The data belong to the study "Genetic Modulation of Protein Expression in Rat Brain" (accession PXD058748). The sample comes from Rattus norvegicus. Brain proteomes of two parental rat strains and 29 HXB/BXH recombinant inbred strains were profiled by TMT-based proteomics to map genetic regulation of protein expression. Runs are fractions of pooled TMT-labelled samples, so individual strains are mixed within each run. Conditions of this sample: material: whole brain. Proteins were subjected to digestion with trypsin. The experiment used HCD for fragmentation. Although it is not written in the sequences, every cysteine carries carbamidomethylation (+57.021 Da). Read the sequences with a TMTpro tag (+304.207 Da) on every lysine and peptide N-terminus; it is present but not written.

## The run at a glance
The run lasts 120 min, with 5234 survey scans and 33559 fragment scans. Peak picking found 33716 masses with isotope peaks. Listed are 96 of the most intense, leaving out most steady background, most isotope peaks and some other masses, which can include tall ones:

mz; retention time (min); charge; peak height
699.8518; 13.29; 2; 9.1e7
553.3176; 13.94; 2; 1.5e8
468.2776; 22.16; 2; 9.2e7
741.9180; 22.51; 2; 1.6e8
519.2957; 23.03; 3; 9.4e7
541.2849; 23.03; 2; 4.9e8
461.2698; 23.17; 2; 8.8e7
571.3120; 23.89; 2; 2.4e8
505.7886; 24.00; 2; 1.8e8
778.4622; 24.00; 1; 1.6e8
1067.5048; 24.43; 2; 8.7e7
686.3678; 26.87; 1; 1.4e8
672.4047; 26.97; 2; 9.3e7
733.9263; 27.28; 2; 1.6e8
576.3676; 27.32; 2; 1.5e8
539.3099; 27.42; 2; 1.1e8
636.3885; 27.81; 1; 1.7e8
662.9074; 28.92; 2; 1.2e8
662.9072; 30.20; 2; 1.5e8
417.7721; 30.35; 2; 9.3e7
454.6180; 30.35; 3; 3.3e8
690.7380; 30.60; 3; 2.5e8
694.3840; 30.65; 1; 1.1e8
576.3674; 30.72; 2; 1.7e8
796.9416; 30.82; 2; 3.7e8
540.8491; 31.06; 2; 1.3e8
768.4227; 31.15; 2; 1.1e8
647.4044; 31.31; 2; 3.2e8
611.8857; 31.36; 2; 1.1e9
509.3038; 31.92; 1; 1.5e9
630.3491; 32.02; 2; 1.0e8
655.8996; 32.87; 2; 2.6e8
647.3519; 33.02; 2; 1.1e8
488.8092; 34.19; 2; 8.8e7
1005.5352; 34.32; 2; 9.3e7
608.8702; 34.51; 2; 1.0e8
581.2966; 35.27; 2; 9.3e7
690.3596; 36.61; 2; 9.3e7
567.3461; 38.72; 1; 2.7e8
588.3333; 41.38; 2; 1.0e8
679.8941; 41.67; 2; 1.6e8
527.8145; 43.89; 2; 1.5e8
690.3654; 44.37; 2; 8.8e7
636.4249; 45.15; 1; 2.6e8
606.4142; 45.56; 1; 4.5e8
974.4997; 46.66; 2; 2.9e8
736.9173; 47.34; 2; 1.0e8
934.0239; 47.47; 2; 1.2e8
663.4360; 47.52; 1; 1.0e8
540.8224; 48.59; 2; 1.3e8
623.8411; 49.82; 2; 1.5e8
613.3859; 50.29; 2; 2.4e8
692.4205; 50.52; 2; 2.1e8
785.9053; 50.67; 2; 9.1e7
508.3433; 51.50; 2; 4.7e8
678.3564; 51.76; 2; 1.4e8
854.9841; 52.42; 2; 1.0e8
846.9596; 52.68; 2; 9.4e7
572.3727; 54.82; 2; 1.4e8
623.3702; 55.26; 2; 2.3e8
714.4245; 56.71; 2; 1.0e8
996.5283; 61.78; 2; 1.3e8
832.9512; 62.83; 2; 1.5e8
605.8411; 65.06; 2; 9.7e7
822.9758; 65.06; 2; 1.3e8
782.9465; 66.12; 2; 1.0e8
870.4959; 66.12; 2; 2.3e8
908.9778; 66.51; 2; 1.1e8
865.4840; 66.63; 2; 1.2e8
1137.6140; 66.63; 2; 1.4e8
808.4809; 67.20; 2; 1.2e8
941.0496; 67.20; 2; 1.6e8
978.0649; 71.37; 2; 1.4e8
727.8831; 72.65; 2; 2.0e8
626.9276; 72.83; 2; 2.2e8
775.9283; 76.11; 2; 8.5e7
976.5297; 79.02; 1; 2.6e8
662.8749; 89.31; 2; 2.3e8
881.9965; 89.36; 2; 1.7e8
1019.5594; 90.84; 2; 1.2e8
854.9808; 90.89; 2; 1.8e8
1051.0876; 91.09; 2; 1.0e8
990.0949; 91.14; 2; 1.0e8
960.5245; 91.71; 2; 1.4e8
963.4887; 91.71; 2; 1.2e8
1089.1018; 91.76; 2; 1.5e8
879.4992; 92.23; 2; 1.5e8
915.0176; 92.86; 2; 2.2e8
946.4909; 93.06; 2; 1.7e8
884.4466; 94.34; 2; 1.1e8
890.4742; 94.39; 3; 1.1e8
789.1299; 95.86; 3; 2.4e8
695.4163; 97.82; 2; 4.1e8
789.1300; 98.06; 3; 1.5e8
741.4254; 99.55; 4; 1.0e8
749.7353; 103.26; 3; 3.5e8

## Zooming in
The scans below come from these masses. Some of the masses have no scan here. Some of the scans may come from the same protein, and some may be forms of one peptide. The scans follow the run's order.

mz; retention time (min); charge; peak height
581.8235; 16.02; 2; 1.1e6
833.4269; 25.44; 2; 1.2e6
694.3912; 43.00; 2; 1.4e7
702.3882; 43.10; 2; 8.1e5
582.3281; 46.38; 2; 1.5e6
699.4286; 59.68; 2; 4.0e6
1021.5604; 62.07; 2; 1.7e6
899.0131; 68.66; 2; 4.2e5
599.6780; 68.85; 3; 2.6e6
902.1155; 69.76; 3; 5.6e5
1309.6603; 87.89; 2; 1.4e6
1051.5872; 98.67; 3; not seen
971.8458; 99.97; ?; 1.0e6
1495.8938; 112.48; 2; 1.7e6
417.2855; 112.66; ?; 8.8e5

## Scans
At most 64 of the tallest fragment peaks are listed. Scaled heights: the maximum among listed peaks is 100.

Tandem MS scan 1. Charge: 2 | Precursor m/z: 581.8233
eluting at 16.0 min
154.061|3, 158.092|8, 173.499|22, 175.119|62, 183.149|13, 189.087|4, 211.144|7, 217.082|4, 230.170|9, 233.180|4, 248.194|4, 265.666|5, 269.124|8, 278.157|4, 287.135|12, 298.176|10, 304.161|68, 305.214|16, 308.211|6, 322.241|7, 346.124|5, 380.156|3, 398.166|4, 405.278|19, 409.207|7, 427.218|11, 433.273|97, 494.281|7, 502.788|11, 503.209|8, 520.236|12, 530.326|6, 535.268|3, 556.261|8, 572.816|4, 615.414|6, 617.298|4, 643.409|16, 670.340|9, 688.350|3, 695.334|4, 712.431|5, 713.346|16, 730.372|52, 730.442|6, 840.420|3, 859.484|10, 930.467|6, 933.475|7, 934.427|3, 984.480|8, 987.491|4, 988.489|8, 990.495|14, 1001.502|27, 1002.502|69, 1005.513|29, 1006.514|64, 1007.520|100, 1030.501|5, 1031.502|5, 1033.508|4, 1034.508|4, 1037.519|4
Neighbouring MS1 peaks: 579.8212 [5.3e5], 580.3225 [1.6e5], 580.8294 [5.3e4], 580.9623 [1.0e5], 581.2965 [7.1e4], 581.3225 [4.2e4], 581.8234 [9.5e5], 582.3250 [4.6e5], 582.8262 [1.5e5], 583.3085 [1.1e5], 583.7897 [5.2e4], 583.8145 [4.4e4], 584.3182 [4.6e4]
Assignments:
175.119	y1 +R
304.161	y2 +E
520.236	y4 +DT
730.372	y6 +LP
433.273	b1 +Q
643.409	b3 +LP
859.484	b5 +DT
158.092	y1-NH3
287.135	y2-NH3
503.209	y4-NH3
713.346	y6-NH3
405.278	a1
615.414	a3
572.816	precursor-H2O++
183.149	int. LP-CO
189.087	int. DT-CO
211.144	int. LP
217.082	int. DT
346.124	int. DTE
427.218	int. LPDT
305.214	tag ion
Peptide: QLPDTER
P(correct): 0.45
Could also be: QPLDTER (0.40)
The peaks leave doubt about the order of one residue pair.
Protein: GRAM domain containing 1B (Gramd1b, A0ABK0LIC7), if the peptide is right

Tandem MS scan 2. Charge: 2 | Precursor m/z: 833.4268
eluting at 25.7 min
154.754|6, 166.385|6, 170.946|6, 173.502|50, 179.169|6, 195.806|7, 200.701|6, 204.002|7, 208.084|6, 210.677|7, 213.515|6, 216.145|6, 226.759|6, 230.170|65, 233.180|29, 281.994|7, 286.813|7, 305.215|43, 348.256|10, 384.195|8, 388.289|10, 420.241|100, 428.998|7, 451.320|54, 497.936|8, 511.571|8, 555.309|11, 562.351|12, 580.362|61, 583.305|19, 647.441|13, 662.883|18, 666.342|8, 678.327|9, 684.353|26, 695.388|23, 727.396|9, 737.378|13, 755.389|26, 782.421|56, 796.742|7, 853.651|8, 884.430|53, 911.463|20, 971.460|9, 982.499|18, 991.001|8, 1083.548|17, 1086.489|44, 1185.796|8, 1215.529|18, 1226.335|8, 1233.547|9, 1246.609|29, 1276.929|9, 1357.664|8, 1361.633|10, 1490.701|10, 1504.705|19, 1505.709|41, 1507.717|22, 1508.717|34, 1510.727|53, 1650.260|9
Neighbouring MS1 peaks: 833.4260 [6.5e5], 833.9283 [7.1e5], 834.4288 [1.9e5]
Assignments:
451.320	y1 +K
580.362	y2 +E
695.388	y3 +D
782.421	y4 +S
911.463	y5 +E
982.499	y6 +A
1083.548	y7 +T
1246.609	y8 +Y
420.241	b1 +D
583.305	b2 +Y
684.353	b3 +T
755.389	b4 +A
884.430	b5 +E
971.460	b6 +S
1086.489	b7 +D
1215.529	b8 +E
562.351	y2-H2O
666.342	b3-H2O
737.378	b4-H2O
555.309	a2
727.396	a4
305.215	tag ion
Peptide: DYTAESDEK
P(correct): 0.99
Protein: GRAM domain containing 1B (Gramd1b, A0ABK0LIC7)

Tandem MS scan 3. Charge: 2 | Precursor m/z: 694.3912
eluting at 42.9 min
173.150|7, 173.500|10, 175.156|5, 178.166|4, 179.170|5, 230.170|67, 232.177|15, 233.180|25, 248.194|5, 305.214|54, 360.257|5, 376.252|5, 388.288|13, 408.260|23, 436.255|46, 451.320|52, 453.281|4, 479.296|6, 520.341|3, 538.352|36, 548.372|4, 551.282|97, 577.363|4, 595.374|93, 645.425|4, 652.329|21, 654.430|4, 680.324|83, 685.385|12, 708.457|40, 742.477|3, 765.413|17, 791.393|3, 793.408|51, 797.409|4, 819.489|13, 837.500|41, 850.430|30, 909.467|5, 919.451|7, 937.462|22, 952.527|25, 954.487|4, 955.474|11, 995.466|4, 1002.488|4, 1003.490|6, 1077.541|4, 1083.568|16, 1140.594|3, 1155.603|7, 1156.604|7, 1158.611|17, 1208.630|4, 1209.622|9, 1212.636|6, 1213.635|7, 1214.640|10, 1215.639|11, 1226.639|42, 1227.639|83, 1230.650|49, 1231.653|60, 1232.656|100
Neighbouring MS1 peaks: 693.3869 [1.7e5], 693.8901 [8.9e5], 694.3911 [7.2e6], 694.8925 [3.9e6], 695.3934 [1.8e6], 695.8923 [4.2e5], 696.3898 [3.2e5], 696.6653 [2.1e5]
Assignments:
451.320	y1 +K
538.352	y2 +S
595.374	y3 +G
708.457	y4 +L
837.500	y5 +E
952.527	y6 +D
436.255	b1 +M
551.282	b2 +D
680.324	b3 +E
793.408	b4 +L
850.430	b5 +G
937.462	b6 +S
520.341	y2-H2O
577.363	y3-H2O
819.489	y5-H2O
919.451	b6-H2O
408.260	a1
652.329	a3
765.413	a4
909.467	a6
685.385	precursor-H2O++
305.214	tag ion
Peptide: MDELGSK
P(correct): 0.99
Protein: Claudin-11 (Cldn11, Q99P82)

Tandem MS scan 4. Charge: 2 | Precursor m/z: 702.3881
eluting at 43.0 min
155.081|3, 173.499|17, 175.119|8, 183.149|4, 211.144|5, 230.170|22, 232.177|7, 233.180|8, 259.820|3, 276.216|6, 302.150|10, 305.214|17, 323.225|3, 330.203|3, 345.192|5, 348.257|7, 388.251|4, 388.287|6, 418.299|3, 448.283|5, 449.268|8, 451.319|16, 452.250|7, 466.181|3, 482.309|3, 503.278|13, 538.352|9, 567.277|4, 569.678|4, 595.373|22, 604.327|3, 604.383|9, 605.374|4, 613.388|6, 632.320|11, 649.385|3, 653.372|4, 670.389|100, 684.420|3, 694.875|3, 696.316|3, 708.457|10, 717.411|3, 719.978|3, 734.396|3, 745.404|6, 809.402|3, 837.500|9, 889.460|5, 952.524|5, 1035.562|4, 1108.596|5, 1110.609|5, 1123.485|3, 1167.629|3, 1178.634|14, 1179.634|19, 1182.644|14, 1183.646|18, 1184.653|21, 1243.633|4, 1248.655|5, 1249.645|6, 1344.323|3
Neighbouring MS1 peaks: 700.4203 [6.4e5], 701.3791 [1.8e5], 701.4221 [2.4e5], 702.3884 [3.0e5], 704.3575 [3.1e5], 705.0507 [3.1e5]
Compared with scan 3, this peptide measures about 15.99 Da heavier. Shared peaks include that scan's y1, y2, y3, y4, y5 and y6. Moved by the same mass: scan 3's b1 to 452.250, b2 to 567.277, b3 to 696.316, b4 to 809.402.
Assignments:
451.319	y1 +K
538.352	y2 +S
595.373	y3 +G
708.457	y4 +L
837.500	y5 +E
952.524	y6 +D
452.250	b1 +M(+15.99)
567.277	b2 +D
696.316	b3 +E
809.402	b4 +L
503.278	b2-CH4SO
632.320	b3-CH4SO
745.404	b4-CH4SO
889.460	b6-CH4SO
670.389	precursor-CH4SO++
305.214	tag ion
Peptide: M(+15.99)DELGSK
P(correct): 0.99
Protein: Claudin-11 (Cldn11, Q99P82)

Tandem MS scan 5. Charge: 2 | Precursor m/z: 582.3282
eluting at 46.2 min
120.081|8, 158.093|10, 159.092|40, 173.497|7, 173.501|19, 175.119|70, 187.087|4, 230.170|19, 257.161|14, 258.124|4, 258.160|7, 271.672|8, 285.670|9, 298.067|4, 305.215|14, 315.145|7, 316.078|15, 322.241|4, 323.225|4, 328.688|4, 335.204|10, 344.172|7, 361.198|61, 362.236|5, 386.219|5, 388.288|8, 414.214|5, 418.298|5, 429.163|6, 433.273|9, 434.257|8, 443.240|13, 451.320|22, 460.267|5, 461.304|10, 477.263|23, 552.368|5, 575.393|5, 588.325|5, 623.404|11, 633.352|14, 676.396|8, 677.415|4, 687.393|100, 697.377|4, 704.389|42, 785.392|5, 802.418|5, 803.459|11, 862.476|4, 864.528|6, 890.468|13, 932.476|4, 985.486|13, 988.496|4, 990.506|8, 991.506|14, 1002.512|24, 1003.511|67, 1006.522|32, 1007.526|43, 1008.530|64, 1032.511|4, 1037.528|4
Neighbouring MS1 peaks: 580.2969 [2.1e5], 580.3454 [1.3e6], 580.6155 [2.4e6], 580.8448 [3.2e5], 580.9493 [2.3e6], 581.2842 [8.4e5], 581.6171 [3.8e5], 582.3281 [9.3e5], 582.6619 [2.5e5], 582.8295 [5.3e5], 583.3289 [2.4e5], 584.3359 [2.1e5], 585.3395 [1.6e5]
Assignments:
175.119	y1 +R
460.267	y3 +WV
588.325	y5 +GA
687.393	y6 +V
802.418	y7 +D
362.236	b1 +G
477.263	b2 +D
633.352	b4 +VG
704.389	b5 +A
890.468	b6 +W
158.093	y1-NH3
257.161	y2-NH3
443.240	y3-NH3
785.392	y7-NH3
676.396	a5
862.476	a6
315.145	int. GAW
414.214	int. VGAW
159.092	imm(W)
305.215	tag ion
Peptide: GDVGAWVR
P(correct): 0.99
Protein: Tubulin-specific chaperone D (rCG_35584, A6HLP7)

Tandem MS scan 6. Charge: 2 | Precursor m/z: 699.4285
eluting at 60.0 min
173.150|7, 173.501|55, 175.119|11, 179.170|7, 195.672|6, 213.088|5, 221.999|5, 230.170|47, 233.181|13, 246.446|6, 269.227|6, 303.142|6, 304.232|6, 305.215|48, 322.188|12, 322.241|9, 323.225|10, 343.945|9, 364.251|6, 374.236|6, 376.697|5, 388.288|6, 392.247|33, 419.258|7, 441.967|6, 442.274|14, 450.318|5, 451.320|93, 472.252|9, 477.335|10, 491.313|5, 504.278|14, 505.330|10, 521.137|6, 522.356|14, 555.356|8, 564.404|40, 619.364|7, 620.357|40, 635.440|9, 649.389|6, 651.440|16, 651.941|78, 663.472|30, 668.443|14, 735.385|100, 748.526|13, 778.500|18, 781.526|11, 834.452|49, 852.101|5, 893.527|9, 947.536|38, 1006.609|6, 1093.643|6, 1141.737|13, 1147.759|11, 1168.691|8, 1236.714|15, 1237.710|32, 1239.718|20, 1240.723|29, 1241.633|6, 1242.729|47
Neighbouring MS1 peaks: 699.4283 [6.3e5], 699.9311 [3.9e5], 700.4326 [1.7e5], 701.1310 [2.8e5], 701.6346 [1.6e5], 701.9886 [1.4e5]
Assignments:
451.320	y1 +K
564.404	y2 +I
663.472	y3 +V
778.500	y4 +D
893.527	y5 +D
1006.609	y6 +I
392.247	b1 +S
505.330	b2 +I
620.357	b3 +D
735.385	b4 +D
834.452	b5 +V
947.536	b6 +I
364.251	a1
477.335	a2
305.215	tag ion
Peptide: SIDDVIK
P(correct): 0.99
Protein: Aldehyde dehydrogenase 1A1 (Aldh1a1, P51647)

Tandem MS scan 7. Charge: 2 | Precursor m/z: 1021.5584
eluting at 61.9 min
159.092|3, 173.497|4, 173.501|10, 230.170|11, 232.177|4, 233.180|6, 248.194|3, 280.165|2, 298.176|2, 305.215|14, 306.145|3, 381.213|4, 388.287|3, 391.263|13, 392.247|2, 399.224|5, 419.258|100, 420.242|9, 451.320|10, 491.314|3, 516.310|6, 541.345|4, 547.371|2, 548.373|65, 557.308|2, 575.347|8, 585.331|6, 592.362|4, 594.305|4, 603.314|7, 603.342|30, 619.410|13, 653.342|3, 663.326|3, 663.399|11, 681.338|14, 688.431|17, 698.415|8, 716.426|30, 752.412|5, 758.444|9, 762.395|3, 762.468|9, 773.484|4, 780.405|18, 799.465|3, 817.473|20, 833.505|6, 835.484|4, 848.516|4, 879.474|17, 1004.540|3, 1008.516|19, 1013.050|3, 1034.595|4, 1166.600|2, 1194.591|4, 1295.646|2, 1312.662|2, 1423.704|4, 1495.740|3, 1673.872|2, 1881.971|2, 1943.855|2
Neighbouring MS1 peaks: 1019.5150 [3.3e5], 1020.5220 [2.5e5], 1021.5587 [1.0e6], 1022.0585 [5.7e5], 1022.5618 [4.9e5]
Assignments:
451.320	y1 +K
548.373	y2 +P
619.410	y3 +A
848.516	y5 +TQ
1034.595	y6 +W
420.242	b1 +D
594.305	b3 +SS
681.338	b4 +S
780.405	b5 +V
879.474	b6 +V
1008.516	b7 +E
1194.591	b8 +W
1295.646	b9 +T
1423.704	b10 +Q
663.326	b4-H2O
762.395	b5-H2O
392.247	a1
653.342	a4
752.412	a5
1166.600	a8
1013.050	precursor-NH3++
159.092	imm(W)
305.215	tag ion
Peptide: DSSSVVEWTQAPK
P(correct): 0.99
Protein: TBC1 domain family, member 15 (Tbc1d15, F7EZ89)

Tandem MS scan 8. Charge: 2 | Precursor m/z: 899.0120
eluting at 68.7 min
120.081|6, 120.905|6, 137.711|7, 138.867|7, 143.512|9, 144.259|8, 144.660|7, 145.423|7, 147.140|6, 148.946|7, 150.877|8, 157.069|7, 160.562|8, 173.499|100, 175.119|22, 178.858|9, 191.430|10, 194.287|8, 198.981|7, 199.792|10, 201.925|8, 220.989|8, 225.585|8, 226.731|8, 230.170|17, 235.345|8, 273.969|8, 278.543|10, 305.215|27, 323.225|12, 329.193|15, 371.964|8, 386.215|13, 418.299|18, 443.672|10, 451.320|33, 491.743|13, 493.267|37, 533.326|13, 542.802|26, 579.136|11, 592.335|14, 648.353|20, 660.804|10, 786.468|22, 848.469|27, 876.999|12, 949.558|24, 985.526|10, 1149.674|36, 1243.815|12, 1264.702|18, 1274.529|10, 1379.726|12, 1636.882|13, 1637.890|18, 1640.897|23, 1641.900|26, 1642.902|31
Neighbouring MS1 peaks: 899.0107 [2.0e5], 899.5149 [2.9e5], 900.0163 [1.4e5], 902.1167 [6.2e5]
Assignments:
175.119	y1 +R
329.193	y3 +PG
949.558	y9
1149.674	y11 +TV
1264.702	y12 +D
1379.726	y13 +D
418.299	b1 +L
533.326	b2 +D
648.353	b3 +D
848.469	b5 +TV
985.526	b6 +H
542.802	b7++ +V
592.335	b8++ +V
305.215	tag ion
Peptide: LDDTVHVVIATPGR
P(correct): 0.99
Protein: Probable ATP-dependent RNA helicase DDX6 (Ddx6, D3ZD73)

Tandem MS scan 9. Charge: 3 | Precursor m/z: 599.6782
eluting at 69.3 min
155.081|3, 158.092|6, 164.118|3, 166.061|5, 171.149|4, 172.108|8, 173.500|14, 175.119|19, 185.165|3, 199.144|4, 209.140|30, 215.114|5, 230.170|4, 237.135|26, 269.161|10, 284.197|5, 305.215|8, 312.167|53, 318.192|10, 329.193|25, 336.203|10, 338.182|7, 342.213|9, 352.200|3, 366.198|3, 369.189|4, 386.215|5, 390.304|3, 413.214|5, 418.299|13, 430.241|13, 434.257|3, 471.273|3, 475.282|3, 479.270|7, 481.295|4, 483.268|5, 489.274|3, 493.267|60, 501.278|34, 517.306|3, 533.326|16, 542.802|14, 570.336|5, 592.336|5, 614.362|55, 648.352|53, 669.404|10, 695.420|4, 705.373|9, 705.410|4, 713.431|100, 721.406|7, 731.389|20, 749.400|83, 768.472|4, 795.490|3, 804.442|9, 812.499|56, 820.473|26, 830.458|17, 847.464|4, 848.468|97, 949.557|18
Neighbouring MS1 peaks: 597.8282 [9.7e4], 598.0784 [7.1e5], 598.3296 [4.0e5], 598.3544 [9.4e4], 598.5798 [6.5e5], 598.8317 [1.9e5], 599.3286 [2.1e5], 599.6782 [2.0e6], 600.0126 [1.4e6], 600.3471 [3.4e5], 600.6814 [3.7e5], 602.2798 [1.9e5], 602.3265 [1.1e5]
Same neutral mass as scan 8, in a different charge state. Recurring here: scan 8's b2, b3, b5, b7++, b8++, y1, y3 and y9.
Assignments:
175.119	y1 +R
329.193	y3 +PG
430.241	y4 +T
501.278	y5 +A
614.362	y6 +I
713.431	y7 +V
812.499	y8 +V
949.557	y9 +H
475.282	y9++
418.299	b1 +L
533.326	b2 +D
648.352	b3 +D
749.400	b4 +T
848.468	b5 +V
493.267	b6++ +H
542.802	b7++ +V
592.336	b8++ +V
158.092	y1-NH3
215.114	y2-NH3
312.167	y3-NH3
413.214	y4-NH3
483.268	y5-H2O
695.420	y7-H2O
731.389	b4-H2O
830.458	b5-H2O
390.304	a1
721.406	a4
820.473	a5
155.081	int. PG
171.149	int. VV-CO
199.144	int. VV
209.140	int. VH-CO
237.135	int. VH
284.197	int. VIA
336.203	int. VHV
338.182	int. TVH
305.215	tag ion
Peptide: LDDTVHVVIATPGR
P(correct): 0.99
Protein: Probable ATP-dependent RNA helicase DDX6 (Ddx6, D3ZD73)

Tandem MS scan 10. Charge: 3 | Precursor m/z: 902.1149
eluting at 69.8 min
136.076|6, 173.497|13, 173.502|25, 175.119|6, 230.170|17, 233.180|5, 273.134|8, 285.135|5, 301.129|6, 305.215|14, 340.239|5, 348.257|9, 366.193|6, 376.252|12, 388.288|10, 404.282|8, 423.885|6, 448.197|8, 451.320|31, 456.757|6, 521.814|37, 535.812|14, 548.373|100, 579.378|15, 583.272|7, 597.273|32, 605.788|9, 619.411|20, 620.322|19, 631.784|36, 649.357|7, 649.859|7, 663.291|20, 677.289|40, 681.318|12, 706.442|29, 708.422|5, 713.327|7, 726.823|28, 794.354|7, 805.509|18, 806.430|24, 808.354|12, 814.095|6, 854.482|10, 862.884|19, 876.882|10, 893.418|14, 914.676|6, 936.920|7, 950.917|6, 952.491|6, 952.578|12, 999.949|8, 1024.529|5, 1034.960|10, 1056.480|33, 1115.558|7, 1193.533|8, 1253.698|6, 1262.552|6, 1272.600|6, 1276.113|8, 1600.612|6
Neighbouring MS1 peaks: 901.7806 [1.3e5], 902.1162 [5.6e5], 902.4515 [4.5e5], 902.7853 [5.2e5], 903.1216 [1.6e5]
Assignments:
451.320	y1 +K
548.373	y2 +P
619.411	y3 +A
706.442	y4 +S
805.509	y5 +V
952.578	y6 +F
376.252	b1 +A
620.322	b3 +ED
893.418	b6 +SGE
1056.480	b7 +Y
1193.533	b8 +H
597.273	b8++
677.289	b9++ +C
726.823	b10++ +V
808.354	b11++ +Y
876.882	b12++ +H
999.949	b14++ +FV
348.257	a1
273.134	int. YH-CO
285.135	int. HF
301.129	int. YH
448.197	int. YHF
136.076	imm(Y)
305.215	tag ion
Peptide: AEDSGEYHCVYHFVSAPK
P(correct): 0.99
Protein: Neuroplastin (Nptn, P97546)

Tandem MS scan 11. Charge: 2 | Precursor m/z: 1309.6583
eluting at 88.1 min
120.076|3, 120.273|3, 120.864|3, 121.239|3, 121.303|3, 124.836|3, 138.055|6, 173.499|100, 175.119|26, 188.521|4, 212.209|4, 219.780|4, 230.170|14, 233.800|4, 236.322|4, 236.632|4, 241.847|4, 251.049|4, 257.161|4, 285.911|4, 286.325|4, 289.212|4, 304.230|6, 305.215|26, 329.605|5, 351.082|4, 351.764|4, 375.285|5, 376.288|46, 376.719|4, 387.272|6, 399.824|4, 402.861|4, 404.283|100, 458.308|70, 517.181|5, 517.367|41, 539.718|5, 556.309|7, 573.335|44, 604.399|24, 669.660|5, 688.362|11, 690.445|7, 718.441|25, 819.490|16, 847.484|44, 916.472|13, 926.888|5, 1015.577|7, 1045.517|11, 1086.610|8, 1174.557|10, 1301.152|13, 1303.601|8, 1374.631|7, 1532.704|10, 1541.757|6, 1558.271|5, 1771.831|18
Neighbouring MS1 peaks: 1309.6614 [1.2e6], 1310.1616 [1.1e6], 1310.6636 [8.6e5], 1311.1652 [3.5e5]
Assignments:
175.119	y1 +R
387.272	y3 +LV
458.308	y4 +A
573.335	y5 +D
688.362	y6 +D
916.472	y8 +VE
1045.517	y9 +E
1174.557	y10 +E
1303.601	y11 +E
1374.631	y12 +A
1532.704	y14 +SA
1771.831	y17 +PAA
404.283	b1 +V
517.367	b2 +L
604.399	b3 +S
718.441	b4 +N
847.484	b5 +E
1015.577	b7 +PA
1086.610	b8 +A
257.161	y2-NH3
556.309	y5-NH3
376.288	a1
690.445	a4
819.490	a5
1301.152	precursor-NH3++
305.215	tag ion
Peptide: VLSNEPAASAAEEEVEDDALVR
P(correct): 0.99
Protein: Tubulin-specific chaperone D (rCG_35584, A6HLP7)

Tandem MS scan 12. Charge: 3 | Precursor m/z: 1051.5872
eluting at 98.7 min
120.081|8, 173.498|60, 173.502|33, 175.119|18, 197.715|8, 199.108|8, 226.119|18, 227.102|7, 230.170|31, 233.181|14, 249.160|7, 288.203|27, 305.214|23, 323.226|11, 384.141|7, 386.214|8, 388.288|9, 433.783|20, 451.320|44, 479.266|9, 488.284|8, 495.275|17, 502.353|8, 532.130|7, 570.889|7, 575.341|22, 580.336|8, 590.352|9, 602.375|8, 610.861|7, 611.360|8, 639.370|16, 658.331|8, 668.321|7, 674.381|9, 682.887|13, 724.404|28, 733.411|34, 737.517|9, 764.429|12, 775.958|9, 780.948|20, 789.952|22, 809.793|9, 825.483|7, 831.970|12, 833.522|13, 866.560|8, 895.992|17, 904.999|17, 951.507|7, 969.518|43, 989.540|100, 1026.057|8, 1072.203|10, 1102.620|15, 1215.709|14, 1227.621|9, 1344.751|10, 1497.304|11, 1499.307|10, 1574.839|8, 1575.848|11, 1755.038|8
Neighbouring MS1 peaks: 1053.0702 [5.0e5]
Assignments:
175.119	y1 +R
288.203	y2 +L
488.284	y4 +AE
764.429	y6 +YL
989.540	y8 +PQ
495.275	y8++
1102.620	y9 +I
1215.709	y10 +L
1344.751	y11 +E
1574.839	y13 +TE
737.517	b1 +K
866.560	b2 +E
433.783	b2++
575.341	b5++ +PGE
610.861	b6++ +A
639.370	b7++ +G
682.887	b8++ +S
733.411	b9++ +T
789.952	b10++ +I
904.999	b12++ +TE
969.518	b13++ +E
1026.057	b14++ +L
724.404	b9-H2O++
780.948	b10-H2O++
831.970	b11-NH3++
895.992	b12-H2O++
199.108	int. EP-CO
226.119	int. PQ
227.102	int. EP
305.214	tag ion
611.360	b6++ isotope
1575.848	y13 isotope
Peptide: KEPGEAGSTITEELIPQYLAELR
P(correct): 0.99
Protein: Tubulin-specific chaperone D (rCG_35584, A6HLP7)

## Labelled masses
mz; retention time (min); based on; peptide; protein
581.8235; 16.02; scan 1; QLPDTER (only a guess); Gramd1b, if the peptide is right
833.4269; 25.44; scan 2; DYTAESDEK; Gramd1b
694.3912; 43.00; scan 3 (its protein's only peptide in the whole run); MDELGSK; Cldn11 (rests on one peptide)
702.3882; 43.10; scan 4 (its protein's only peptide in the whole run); M(+15.99)DELGSK; Cldn11 (rests on one peptide)
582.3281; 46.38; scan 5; GDVGAWVR; Tubulin-specific chaperone D (A6HLP7)
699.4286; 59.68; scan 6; SIDDVIK; Aldh1a1
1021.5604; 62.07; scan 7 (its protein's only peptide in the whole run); DSSSVVEWTQAPK; Tbc1d15 (rests on one peptide)
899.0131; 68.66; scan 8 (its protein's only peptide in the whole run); LDDTVHVVIATPGR; Ddx6 (rests on one peptide)
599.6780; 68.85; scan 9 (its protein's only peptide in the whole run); LDDTVHVVIATPGR; Ddx6 (rests on one peptide)
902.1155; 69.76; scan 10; AEDSGEYHCVYHFVSAPK; Nptn
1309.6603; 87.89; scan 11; VLSNEPAASAAEEEVEDDALVR; Tubulin-specific chaperone D (A6HLP7)
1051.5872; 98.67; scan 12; KEPGEAGSTITEELIPQYLAELR; Tubulin-specific chaperone D (A6HLP7)
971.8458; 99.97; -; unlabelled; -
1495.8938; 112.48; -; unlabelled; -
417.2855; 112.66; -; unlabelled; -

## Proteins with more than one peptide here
- Scans 5, 11 and 12: 3 peptides of Tubulin-specific chaperone D (rCG_35584, A6HLP7). These scans cover residues 2-23, 720-742 and 844-851 of its 1172 residues.